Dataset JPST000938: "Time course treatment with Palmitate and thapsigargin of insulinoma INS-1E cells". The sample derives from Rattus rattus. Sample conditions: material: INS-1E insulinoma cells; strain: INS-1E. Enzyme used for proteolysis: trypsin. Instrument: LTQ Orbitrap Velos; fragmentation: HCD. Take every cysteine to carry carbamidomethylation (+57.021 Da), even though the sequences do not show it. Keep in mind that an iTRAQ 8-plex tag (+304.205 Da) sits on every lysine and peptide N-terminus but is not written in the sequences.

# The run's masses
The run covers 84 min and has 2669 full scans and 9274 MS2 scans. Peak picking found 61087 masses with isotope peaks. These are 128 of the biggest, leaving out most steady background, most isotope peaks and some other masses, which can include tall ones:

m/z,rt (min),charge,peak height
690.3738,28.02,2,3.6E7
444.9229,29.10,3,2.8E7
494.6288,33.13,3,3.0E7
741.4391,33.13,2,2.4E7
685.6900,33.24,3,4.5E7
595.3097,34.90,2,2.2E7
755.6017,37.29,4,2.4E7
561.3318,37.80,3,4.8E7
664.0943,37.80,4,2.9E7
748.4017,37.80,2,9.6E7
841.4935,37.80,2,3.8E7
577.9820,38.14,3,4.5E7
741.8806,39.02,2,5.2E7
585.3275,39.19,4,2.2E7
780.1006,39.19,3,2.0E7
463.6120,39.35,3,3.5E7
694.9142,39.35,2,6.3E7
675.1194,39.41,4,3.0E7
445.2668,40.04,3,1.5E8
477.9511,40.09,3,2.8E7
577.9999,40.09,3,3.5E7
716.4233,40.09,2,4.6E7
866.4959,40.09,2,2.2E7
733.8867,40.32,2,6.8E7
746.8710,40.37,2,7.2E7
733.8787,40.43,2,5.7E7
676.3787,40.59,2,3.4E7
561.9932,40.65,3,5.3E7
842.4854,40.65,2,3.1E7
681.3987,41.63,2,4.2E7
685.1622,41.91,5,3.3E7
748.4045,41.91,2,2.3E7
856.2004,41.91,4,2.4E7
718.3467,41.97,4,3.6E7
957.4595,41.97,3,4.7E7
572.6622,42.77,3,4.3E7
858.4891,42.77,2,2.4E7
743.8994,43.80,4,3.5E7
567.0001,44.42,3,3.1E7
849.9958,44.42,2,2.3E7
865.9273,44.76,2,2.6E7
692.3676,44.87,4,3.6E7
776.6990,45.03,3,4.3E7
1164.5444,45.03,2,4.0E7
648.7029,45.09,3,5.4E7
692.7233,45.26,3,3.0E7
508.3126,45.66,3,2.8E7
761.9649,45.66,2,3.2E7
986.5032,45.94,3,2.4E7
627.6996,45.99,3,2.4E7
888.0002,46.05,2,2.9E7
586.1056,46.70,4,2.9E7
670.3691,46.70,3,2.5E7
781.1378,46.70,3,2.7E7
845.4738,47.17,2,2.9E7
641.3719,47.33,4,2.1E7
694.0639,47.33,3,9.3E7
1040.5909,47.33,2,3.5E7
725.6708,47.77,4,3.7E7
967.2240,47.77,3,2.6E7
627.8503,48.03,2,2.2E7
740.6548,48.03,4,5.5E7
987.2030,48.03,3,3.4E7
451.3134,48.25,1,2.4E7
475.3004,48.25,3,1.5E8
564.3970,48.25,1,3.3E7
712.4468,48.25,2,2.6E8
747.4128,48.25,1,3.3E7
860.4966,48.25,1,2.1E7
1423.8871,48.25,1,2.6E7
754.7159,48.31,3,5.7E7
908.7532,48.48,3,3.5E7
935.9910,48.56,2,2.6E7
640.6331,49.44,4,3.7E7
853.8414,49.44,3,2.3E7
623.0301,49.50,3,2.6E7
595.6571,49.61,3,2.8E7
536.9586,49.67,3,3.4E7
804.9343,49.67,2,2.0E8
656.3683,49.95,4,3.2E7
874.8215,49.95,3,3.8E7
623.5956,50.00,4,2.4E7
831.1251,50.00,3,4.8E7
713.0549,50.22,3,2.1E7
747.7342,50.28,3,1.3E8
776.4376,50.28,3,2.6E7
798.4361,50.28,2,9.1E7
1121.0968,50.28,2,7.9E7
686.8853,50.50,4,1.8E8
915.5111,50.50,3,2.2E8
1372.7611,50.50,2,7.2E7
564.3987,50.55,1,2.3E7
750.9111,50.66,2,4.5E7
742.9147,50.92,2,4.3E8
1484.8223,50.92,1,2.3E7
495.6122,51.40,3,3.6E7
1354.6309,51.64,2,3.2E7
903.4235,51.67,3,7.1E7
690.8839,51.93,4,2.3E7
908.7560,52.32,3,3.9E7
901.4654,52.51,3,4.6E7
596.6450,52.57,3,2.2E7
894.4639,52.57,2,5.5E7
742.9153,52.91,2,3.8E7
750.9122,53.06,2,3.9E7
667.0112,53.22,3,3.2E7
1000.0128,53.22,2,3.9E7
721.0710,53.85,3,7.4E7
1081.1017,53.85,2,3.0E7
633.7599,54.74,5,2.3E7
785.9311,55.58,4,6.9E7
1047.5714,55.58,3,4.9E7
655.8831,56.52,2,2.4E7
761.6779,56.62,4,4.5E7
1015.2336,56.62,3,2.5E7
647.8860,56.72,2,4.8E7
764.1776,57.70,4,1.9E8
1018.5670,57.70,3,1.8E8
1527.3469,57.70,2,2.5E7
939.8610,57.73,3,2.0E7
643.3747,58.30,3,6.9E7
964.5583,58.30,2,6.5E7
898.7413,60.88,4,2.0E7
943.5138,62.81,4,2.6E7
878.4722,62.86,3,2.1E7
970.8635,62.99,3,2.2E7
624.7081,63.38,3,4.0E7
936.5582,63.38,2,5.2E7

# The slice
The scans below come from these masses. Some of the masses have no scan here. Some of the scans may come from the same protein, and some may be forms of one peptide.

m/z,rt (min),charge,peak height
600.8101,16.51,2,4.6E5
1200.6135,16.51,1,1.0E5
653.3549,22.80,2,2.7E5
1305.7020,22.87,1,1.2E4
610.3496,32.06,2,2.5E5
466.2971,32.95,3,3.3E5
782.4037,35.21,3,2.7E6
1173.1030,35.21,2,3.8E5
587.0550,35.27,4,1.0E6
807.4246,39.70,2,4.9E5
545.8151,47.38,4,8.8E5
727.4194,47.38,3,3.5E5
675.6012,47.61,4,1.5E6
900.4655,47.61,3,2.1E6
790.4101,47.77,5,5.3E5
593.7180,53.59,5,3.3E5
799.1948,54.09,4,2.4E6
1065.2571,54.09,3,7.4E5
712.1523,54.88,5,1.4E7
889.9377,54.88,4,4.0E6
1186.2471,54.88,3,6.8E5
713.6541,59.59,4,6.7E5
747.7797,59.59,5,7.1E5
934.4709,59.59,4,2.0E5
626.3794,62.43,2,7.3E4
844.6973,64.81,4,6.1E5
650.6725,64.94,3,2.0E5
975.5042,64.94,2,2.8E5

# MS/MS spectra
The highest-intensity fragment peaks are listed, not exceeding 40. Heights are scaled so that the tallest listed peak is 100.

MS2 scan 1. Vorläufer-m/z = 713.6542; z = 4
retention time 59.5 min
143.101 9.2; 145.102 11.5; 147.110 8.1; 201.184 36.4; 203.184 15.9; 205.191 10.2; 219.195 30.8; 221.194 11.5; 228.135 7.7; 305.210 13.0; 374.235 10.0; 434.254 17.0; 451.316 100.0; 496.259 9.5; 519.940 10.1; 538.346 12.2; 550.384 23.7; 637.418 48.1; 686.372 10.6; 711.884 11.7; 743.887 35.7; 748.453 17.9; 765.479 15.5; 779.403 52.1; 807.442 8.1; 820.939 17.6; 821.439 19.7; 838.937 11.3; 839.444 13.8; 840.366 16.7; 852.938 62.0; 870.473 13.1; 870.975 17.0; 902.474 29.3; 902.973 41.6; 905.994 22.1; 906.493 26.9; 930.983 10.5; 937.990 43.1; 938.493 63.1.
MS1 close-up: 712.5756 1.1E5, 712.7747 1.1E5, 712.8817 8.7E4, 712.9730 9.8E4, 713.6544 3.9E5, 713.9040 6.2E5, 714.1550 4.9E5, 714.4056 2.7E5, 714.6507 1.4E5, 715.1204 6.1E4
Peptide candidates:
* EM(+15.99)SGDVKDAFVAIVQSVK [0.99]
Protein: Annexin A6 (Anxa6, P48037, Rattus norvegicus)
What each peak is: VQ internal at 228.135, whole tag at 305.210, y4-H2O++ at 374.235, b1 at 434.254, y1 at 451.316, y2 at 550.384, y3 at 637.418, b7++ at 686.372, b8++ at 743.887, y4-NH3 at 748.453, y4 at 765.479, b9++ at 779.403, b5 at 840.366, b10++ at 852.938, b11++ at 902.474, b11++ isotope at 902.973, b12++ at 937.990, b12++ isotope at 938.493

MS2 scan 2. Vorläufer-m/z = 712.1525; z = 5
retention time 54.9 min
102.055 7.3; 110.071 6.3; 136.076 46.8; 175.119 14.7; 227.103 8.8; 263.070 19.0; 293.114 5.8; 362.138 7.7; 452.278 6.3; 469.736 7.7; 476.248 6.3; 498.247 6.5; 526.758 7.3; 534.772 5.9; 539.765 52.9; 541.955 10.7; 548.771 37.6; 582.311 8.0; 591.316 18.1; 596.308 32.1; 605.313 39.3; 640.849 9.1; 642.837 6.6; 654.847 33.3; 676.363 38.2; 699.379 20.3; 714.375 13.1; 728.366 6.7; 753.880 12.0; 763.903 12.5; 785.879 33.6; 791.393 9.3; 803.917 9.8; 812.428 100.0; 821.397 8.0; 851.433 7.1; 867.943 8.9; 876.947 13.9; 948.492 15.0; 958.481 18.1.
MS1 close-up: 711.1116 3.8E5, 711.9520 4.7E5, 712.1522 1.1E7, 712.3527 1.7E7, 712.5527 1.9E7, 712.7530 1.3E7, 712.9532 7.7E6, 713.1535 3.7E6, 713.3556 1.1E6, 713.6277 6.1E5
Peptide candidates:
* FFDHSGTLVM(+15.99)DAYEPEISRLHDSLATER [0.99]
Protein: Signal peptidase complex subunit 2 (Spcs2, D3ZD11, Rattus norvegicus)
What each peak is: Imm-E at 102.055, Imm-H at 110.071, Imm-Y at 136.076, y1 at 175.119, EP internal at 227.103, M(+15.99)D internal at 263.070, YE internal at 293.114, VM(+15.99)D internal at 362.138, b1 at 452.278, b5++ at 469.736, y4 at 476.248, b6++ at 498.247, b7-H2O++ at 539.765, y14+++ at 541.955, b7++ at 548.771, b8-H2O++ at 596.308, b8++ at 605.313, y11++ at 642.837, b9++ at 654.847, y6 at 676.363, y12++ at 699.379, b3 at 714.375, b10++ at 728.366, y13++ at 763.903, b11++ at 785.879, y7 at 791.393, y14-NH3++ at 803.917, y14++ at 812.428, b12++ at 821.397, b4 at 851.433, y15-H2O++ at 867.943, y15++ at 876.947, y16++ at 958.481

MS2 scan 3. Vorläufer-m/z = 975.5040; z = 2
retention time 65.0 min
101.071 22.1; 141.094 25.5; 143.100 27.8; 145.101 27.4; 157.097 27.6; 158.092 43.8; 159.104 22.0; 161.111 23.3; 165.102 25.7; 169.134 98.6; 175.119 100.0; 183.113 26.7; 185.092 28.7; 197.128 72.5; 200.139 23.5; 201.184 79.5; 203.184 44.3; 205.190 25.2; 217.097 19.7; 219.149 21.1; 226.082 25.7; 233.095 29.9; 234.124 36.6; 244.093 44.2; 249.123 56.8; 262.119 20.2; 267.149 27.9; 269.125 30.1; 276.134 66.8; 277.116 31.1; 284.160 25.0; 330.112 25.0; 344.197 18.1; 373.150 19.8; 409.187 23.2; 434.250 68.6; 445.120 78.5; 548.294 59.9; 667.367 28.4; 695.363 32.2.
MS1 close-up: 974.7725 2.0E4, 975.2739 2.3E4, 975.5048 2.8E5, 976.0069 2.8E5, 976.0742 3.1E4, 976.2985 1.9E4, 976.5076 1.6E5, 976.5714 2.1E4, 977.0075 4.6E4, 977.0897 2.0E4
Peptide candidates:
* ENFFQVFSPVFER [0.90]
Protein: DnaJ homolog subfamily C member 2 (Dnajc2, Q7TQ20, Rattus norvegicus)
What each peak is: Imm-Q at 101.071, y1-NH3 at 158.092, y1 at 175.119, SPV internal at 284.160, PVF internal at 344.197, NFF internal at 409.187, b1 at 434.250, b2 at 548.294, a3 at 667.367, b3 at 695.363

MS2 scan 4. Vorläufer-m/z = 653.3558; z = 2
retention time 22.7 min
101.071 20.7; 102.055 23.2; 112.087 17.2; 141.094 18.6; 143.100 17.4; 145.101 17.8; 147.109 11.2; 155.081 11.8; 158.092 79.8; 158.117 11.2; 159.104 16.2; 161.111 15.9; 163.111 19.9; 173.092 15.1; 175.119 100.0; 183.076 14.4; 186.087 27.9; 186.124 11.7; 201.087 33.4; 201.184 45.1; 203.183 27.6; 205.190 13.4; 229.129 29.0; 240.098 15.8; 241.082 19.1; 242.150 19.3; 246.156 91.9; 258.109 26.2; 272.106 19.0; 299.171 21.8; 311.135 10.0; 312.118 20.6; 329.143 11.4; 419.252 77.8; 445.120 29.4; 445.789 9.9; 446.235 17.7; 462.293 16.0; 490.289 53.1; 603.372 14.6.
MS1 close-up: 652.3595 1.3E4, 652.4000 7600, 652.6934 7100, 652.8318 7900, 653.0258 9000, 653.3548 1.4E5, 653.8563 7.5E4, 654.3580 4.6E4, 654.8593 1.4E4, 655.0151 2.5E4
Peptide candidates:
* NALQEAEAR [0.99]
Protein: Nuclear receptor binding SET domain protein 2 (Nsd2, D4A9J4, Rattus norvegicus)
What each peak is: Imm-Q at 101.071, Imm-E at 102.055, Imm-R-NH3 at 112.087, y1-NH3 at 158.092, EA-CO internal at 173.092, y1 at 175.119, EA-H2O internal at 183.076, EA internal at 201.087, y2-NH3 at 229.129, QE-H2O internal at 240.098, LQ internal at 242.150, y2 at 246.156, QE internal at 258.109, QEA-H2O internal at 311.135, QEA internal at 329.143, b1 at 419.252, y4 at 446.235, a2 at 462.293, b2 at 490.289, b3 at 603.372

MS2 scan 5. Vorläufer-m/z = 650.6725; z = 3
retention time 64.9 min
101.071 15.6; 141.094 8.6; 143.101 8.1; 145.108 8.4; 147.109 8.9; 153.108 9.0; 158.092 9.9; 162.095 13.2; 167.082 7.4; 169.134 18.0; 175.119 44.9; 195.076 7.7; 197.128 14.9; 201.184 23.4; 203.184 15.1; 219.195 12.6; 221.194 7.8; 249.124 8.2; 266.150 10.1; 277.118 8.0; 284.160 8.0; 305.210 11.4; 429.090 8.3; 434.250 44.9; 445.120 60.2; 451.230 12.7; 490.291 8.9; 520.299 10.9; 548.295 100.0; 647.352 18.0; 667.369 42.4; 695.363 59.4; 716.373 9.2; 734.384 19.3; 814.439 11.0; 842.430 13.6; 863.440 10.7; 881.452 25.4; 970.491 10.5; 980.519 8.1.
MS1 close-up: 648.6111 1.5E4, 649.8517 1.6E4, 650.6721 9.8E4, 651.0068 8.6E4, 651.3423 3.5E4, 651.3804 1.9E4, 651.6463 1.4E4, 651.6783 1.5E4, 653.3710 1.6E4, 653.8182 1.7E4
The same neutral mass as scan 3, at another charge and at about the same time. Recurring here: that scan's b1, b2, b3 and y1.
Peptide candidates:
* ENFFQVFSPVFER [0.99]
Protein: DnaJ homolog subfamily C member 2 (Dnajc2, Q7TQ20, Rattus norvegicus)
What each peak is: Imm-Q at 101.071, y1-NH3 at 158.092, PV-CO internal at 169.134, y1 at 175.119, PV internal at 197.128, FE-CO internal at 249.124, SPV-H2O internal at 266.150, FE internal at 277.118, SPV internal at 284.160, whole tag at 305.210, b1 at 434.250, y3 at 451.230, a2 at 520.299, b2 at 548.295, y5 at 647.352, a3 at 667.369, b3 at 695.363, y6-H2O at 716.373, y6 at 734.384, a4 at 814.439, b4 at 842.430, y7-H2O at 863.440, y7 at 881.452, b5 at 970.491, y8 at 980.519

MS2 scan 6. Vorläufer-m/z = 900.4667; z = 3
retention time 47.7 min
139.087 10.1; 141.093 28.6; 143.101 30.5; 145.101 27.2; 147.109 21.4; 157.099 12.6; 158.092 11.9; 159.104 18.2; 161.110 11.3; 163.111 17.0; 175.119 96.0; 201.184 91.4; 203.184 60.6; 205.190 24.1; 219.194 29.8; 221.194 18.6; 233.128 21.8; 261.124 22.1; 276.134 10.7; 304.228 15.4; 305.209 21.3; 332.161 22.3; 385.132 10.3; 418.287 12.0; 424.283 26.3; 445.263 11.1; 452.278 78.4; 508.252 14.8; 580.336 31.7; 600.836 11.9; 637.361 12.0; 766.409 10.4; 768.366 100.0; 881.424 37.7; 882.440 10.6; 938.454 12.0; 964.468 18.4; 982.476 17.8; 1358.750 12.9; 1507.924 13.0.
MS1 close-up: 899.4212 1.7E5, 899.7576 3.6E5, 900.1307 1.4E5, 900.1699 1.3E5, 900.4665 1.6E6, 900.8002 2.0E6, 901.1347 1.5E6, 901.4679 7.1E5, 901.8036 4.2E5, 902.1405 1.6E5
Peptide candidates:
* FQGEDTVM(+15.99)IASKPYAFDR [0.99]
Protein: Kinesin-1 heavy chain (Kif5b, Q2PQA9, Rattus norvegicus)
What each peak is: y1-NH3 at 158.092, y1 at 175.119, M(+15.99)I-CO internal at 233.128, M(+15.99)I internal at 261.124, whole tag at 305.209, M(+15.99)IA internal at 332.161, a1 at 424.283, b1 at 452.278, y4 at 508.252, b2 at 580.336, y7++ at 600.836, b3 at 637.361, b4 at 766.409, y6 at 768.366, b5 at 881.424, b5 isotope at 882.440, b6-H2O at 964.468, b6 at 982.476, y9 at 1358.750

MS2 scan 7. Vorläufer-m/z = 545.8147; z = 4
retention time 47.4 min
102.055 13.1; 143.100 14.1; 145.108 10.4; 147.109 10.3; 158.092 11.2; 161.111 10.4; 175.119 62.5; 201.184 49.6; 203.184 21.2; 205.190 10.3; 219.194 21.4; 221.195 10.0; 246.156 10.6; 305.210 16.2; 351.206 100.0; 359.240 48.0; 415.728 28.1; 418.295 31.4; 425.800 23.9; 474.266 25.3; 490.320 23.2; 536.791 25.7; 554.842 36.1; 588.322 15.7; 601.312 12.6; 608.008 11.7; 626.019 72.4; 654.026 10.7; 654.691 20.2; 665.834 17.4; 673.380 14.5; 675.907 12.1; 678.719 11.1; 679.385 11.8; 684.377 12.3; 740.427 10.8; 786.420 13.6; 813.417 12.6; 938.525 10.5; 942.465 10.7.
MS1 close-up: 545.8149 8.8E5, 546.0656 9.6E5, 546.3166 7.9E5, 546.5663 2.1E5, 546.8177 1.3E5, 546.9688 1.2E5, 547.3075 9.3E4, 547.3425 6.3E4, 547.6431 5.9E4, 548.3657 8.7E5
Peptide candidates:
* LKEELEEARDIAR [0.99]
Protein: Eukaryotic translation initiation factor 4 gamma 1 (Eif4g1, D3ZU13, Rattus norvegicus)
What each peak is: Imm-E at 102.055, y1-NH3 at 158.092, y1 at 175.119, y2 at 246.156, whole tag at 305.210, y6++ at 351.206, y3 at 359.240, y7++ at 415.728, b1 at 418.295, b2++ at 425.800, y4 at 474.266, b3++ at 490.320, y9++ at 536.791, b4++ at 554.842, y12+++ at 588.322, y10++ at 601.312, b10+++ at 608.008, y11++ at 665.834, b6++ at 675.907, y6-NH3 at 684.377, b7++ at 740.427, y7-NH3 at 813.417, y8-NH3 at 942.465

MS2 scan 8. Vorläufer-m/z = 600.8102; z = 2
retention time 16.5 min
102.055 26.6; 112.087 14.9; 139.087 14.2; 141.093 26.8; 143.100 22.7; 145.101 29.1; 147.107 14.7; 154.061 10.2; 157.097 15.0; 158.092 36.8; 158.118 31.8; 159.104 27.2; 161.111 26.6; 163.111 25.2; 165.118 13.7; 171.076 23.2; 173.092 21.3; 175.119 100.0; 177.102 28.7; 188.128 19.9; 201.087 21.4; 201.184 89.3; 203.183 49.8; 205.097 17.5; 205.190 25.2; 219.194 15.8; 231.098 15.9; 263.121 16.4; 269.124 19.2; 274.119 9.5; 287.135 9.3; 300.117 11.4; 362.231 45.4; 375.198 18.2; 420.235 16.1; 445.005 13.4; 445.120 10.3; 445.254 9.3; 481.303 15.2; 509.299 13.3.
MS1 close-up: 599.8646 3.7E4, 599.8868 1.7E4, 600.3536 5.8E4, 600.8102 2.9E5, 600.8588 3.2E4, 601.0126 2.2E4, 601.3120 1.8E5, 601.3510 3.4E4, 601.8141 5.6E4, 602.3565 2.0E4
Peptide candidates:
* GFSTEAER [0.98]
Protein: Tetratricopeptide repeat protein 27 (Ttc27, D3ZTG2, Rattus norvegicus)
What each peak is: Imm-E at 102.055, Imm-R-NH3 at 112.087, y1-NH3 at 158.092, y1 at 175.119, y2-NH3 at 287.135, b1 at 362.231, y3 at 375.198, a2 at 481.303, b2 at 509.299

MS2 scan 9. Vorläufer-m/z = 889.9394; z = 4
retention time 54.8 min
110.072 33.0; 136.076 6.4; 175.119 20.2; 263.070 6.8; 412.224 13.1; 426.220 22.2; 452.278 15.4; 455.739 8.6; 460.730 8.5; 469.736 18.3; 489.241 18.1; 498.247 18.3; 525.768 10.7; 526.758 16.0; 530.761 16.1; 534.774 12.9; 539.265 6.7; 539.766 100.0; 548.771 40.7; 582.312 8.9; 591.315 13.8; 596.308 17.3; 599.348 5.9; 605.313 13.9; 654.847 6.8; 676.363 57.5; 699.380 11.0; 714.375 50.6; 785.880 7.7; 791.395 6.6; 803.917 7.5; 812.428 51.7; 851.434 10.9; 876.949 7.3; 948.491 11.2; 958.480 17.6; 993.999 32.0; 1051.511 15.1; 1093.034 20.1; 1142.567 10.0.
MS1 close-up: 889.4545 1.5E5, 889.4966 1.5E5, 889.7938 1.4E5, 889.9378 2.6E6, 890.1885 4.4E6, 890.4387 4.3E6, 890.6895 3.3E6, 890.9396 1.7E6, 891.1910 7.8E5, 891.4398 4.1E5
The same neutral mass as scan 2, in a different charge state and at about the same time. Shared peaks include that scan's b11++, y1, y6, y7, y12++, y14++, y15++ and y16++.
Peptide candidates:
* FFDHSGTLVM(+15.99)DAYEPEISRLHDSLATER [0.99]
Protein: Signal peptidase complex subunit 2 (Spcs2, D3ZD11, Rattus norvegicus)
What each peak is: Imm-H at 110.072, Imm-Y at 136.076, y1 at 175.119, M(+15.99)D internal at 263.070, b4++ at 426.220, b1 at 452.278, b5-H2O++ at 460.730, b5++ at 469.736, b6-H2O++ at 489.241, b6++ at 498.247, b7-H2O++ at 539.766, b7++ at 548.771, b8-H2O++ at 596.308, b2 at 599.348, b8++ at 605.313, b9++ at 654.847, y6 at 676.363, y12++ at 699.380, b3 at 714.375, b11++ at 785.880, y7 at 791.395, y14-NH3++ at 803.917, y14++ at 812.428, b4 at 851.434, y15++ at 876.949, y16++ at 958.480, y17++ at 993.999, y18++ at 1051.511

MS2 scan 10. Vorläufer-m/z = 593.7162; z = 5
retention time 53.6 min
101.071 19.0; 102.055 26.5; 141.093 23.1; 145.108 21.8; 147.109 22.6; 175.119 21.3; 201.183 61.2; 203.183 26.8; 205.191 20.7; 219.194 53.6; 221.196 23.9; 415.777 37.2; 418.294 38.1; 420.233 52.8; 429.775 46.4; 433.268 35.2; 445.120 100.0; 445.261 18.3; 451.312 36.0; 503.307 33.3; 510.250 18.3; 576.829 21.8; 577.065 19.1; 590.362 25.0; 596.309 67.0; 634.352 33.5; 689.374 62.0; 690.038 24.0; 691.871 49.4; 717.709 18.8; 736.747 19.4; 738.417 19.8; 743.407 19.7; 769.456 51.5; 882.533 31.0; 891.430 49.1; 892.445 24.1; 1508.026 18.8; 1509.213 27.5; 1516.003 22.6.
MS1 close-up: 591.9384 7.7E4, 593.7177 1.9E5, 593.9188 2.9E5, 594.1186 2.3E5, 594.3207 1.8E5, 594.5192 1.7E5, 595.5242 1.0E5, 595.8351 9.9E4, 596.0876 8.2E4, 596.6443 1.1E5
Peptide candidates: unidentified

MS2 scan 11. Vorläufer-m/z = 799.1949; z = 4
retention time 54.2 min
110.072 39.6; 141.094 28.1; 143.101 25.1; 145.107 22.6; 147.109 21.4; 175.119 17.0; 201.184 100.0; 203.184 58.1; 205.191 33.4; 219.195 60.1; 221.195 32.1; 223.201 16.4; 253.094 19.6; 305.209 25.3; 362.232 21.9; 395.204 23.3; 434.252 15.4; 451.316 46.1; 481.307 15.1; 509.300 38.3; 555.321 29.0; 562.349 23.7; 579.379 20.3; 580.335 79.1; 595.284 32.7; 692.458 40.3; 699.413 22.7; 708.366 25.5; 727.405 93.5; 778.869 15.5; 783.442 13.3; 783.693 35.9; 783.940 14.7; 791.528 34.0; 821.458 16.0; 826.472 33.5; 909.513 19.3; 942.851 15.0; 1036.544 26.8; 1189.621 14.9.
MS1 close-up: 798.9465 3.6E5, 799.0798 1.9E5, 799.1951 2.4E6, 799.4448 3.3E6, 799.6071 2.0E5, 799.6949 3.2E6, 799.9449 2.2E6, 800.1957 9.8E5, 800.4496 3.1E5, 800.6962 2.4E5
Peptide candidates:
* GFAFVTFDDHDSVDKIVIQK [0.99]
Protein: Heterogeneous nuclear ribonucleoprotein A1 (Hnrnpa1, P04256, Rattus norvegicus)
What each peak is: Imm-H at 110.072, DH internal at 253.094, whole tag at 305.209, b1 at 362.232, y1 at 451.316, a2 at 481.307, b2 at 509.300, y2 at 579.379, b3 at 580.335, y3 at 692.458, a4 at 699.413, b4 at 727.405, b11++ at 778.869, y4 at 791.528, b5 at 826.472, b6-H2O at 909.513, b8 at 1189.621

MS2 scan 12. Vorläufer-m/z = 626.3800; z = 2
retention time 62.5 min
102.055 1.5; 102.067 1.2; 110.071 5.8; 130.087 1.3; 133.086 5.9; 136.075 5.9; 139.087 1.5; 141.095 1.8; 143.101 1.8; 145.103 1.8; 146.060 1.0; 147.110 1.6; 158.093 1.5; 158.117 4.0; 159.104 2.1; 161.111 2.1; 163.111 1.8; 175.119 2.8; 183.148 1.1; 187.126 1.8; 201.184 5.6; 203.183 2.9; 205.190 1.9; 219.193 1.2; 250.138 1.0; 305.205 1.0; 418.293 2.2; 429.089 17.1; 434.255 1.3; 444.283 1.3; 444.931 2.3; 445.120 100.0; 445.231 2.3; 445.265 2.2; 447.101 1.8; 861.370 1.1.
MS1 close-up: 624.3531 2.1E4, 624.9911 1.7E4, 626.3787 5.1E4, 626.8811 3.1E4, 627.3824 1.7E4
Peptide candidates: not identified

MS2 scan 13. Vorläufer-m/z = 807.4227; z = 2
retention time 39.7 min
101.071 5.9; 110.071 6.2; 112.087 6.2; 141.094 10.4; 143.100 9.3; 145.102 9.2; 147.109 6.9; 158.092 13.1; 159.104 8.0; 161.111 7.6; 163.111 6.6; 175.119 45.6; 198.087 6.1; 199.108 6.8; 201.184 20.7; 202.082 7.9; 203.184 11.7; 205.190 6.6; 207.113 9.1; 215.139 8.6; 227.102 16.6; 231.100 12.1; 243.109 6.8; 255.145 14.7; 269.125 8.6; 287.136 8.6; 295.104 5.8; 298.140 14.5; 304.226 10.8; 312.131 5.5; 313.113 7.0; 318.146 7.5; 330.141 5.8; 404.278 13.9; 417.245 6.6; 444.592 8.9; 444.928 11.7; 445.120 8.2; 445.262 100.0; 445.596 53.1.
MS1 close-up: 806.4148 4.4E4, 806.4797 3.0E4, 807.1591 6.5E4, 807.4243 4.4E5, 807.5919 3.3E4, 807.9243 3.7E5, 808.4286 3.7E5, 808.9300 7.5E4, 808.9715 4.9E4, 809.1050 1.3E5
Peptide candidates:
* VSNQSFTEIER [0.90]
Protein: ADP-ribosylation factor GTPase-activating protein 2 (Arfgap2, Q3MID3, Rattus norvegicus)
What each peak is: Imm-Q at 101.071, Imm-R-NH3 at 112.087, y1-NH3 at 158.092, y1 at 175.119, y2-NH3 at 287.136, b1 at 404.278, y3 at 417.245

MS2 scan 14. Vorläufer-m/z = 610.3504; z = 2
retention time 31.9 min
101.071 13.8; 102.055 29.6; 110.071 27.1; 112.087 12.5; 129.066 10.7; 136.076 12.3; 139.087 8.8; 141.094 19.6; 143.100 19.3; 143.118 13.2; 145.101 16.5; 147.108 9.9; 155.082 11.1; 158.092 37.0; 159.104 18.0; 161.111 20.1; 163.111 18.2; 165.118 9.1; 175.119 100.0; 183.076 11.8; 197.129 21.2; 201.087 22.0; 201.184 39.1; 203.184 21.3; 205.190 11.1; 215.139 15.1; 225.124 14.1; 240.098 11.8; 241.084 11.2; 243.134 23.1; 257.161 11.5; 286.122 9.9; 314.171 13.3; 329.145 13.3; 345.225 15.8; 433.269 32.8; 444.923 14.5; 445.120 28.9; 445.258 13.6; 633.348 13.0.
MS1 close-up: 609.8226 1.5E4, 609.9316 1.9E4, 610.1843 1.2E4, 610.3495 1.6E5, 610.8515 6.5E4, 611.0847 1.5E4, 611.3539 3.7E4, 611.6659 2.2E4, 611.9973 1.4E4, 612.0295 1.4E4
Peptide candidates:
* QAELEAVR [0.99]
Protein: DnaJ homolog subfamily C member 2 (Dnajc2, Q7TQ20, Rattus norvegicus)
What each peak is: Imm-Q at 101.071, Imm-E at 102.055, Imm-R-NH3 at 112.087, y1-NH3 at 158.092, y1 at 175.119, y2-NH3 at 257.161, AEL internal at 314.171, y3 at 345.225, b1 at 433.269, b3 at 633.348

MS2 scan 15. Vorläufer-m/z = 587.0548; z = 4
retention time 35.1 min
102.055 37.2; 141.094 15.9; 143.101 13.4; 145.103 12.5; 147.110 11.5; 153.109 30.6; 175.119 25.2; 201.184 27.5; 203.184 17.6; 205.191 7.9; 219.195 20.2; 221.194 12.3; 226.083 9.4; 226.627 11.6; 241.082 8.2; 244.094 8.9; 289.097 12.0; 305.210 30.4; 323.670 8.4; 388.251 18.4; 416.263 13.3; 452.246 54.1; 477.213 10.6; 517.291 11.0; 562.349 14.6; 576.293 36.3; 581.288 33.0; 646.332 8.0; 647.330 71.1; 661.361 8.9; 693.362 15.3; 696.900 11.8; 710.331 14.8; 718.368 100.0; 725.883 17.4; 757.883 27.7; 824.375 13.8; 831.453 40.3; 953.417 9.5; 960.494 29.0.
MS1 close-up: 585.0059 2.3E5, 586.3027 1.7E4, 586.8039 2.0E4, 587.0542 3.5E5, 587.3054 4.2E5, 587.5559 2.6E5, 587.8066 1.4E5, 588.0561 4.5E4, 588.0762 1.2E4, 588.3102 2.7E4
Peptide candidates:
* M(+15.99)EENEKELAACQLR [0.99]
Protein: Kinesin-1 heavy chain (Kif5b, Q2PQA9, Rattus norvegicus)
What each peak is: Imm-E at 102.055, y1 at 175.119, EN-H2O internal at 226.083, EN internal at 244.094, CQ internal at 289.097, whole tag at 305.210, y3 at 416.263, b1 at 452.246, b2-CH4SO at 517.291, EK internal at 562.349, y4 at 576.293, b2 at 581.288, b3-CH4SO at 646.332, y5 at 647.330, b6++ at 693.362, y9++ at 696.900, b3 at 710.331, y6 at 718.368, b7++ at 757.883, b4 at 824.375, y7 at 831.453, b5 at 953.417, y8 at 960.494

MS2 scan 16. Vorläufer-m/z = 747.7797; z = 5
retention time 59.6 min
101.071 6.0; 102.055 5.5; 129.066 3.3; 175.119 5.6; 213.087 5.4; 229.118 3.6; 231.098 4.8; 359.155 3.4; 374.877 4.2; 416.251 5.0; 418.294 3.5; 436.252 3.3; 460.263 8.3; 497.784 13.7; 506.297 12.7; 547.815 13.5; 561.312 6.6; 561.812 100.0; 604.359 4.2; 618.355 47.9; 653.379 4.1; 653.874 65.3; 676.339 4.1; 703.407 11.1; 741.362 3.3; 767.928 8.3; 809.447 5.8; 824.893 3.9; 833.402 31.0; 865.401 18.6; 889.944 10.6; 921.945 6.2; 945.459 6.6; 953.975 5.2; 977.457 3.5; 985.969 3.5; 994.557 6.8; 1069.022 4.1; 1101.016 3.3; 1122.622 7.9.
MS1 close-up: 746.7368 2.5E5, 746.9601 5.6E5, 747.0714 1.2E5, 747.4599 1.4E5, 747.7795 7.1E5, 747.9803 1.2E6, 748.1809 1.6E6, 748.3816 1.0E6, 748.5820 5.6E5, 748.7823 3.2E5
Peptide candidates:
* RLEAGYQIAVETEQIGQEM(+15.99)LENLSHDRER [0.90]
Protein: Vesicle transport through interaction with t-SNAREs homolog 1A (Vti1a, Q9JI51, Rattus norvegicus)
What each peak is: Imm-Q at 101.071, Imm-E at 102.055, AG internal at 129.066, y1 at 175.119, ET-H2O internal at 213.087, VE internal at 229.118, ET internal at 231.098, TEQ internal at 359.155, b5++ at 416.251, y3 at 460.263, b6++ at 497.784, b7++ at 561.812, b8++ at 618.355, b9++ at 653.874, b10++ at 703.407, b11++ at 767.928, b12-H2O++ at 809.447, y14-CH4SO++ at 833.402, y14++ at 865.401, y15-CH4SO++ at 889.944, y15++ at 921.945, y16-CH4SO++ at 953.975, y16-NH3++ at 977.457, y16++ at 985.969, b6 at 994.557, y18-CH4SO++ at 1069.022, y18++ at 1101.016, b7 at 1122.622

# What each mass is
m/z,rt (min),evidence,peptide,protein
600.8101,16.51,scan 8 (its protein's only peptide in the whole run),GFSTEAER,Ttc27 (rests on one peptide)
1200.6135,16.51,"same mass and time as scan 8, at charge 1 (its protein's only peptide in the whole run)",GFSTEAER,Ttc27 (rests on one peptide)
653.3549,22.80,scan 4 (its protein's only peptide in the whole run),NALQEAEAR,Nsd2 (rests on one peptide)
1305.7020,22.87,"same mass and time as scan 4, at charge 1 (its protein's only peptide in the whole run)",NALQEAEAR,Nsd2 (rests on one peptide)
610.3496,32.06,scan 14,QAELEAVR,Dnajc2
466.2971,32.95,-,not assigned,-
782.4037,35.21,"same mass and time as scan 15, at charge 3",M(+15.99)EENEKELAACQLR,Kif5b
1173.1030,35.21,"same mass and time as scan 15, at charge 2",M(+15.99)EENEKELAACQLR,Kif5b
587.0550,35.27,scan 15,M(+15.99)EENEKELAACQLR,Kif5b
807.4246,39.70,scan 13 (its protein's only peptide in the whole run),VSNQSFTEIER,Arfgap2 (rests on one peptide)
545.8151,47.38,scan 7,LKEELEEARDIAR,Eif4g1
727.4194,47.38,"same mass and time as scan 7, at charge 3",LKEELEEARDIAR,Eif4g1
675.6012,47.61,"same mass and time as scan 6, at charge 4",FQGEDTVM(+15.99)IASKPYAFDR,Kif5b
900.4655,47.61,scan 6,FQGEDTVM(+15.99)IASKPYAFDR,Kif5b
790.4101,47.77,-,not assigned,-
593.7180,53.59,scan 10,not assigned,-
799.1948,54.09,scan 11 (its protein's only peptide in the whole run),GFAFVTFDDHDSVDKIVIQK,Hnrnpa1 (rests on one peptide)
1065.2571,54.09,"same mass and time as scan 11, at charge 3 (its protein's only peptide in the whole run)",GFAFVTFDDHDSVDKIVIQK,Hnrnpa1 (rests on one peptide)
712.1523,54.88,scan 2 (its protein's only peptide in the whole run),FFDHSGTLVM(+15.99)DAYEPEISRLHDSLATER,Spcs2 (rests on one peptide)
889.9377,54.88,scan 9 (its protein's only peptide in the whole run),FFDHSGTLVM(+15.99)DAYEPEISRLHDSLATER,Spcs2 (rests on one peptide)
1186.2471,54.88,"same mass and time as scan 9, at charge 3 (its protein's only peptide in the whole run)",FFDHSGTLVM(+15.99)DAYEPEISRLHDSLATER,Spcs2 (rests on one peptide)
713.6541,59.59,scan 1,EM(+15.99)SGDVKDAFVAIVQSVK,Anxa6
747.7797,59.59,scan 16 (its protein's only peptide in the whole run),RLEAGYQIAVETEQIGQEM(+15.99)LENLSHDRER,Vti1a (rests on one peptide)
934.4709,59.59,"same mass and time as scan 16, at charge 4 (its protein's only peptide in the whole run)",RLEAGYQIAVETEQIGQEM(+15.99)LENLSHDRER,Vti1a (rests on one peptide)
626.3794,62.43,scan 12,not assigned,-
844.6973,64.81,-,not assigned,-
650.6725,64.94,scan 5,ENFFQVFSPVFER,Dnajc2
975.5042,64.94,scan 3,ENFFQVFSPVFER,Dnajc2

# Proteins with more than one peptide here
- Scans 3, 5 and 14: 2 peptides of DnaJ homolog subfamily C member 2 (Dnajc2, Q7TQ20, Rattus norvegicus). These scans cover residues 176-188 and 314-321 of its 621 residues.
- Scans 6 and 15: 2 peptides of Kinesin-1 heavy chain (Kif5b, Q2PQA9, Rattus norvegicus). These scans cover residues 33-50 and 622-635 of its 963 residues.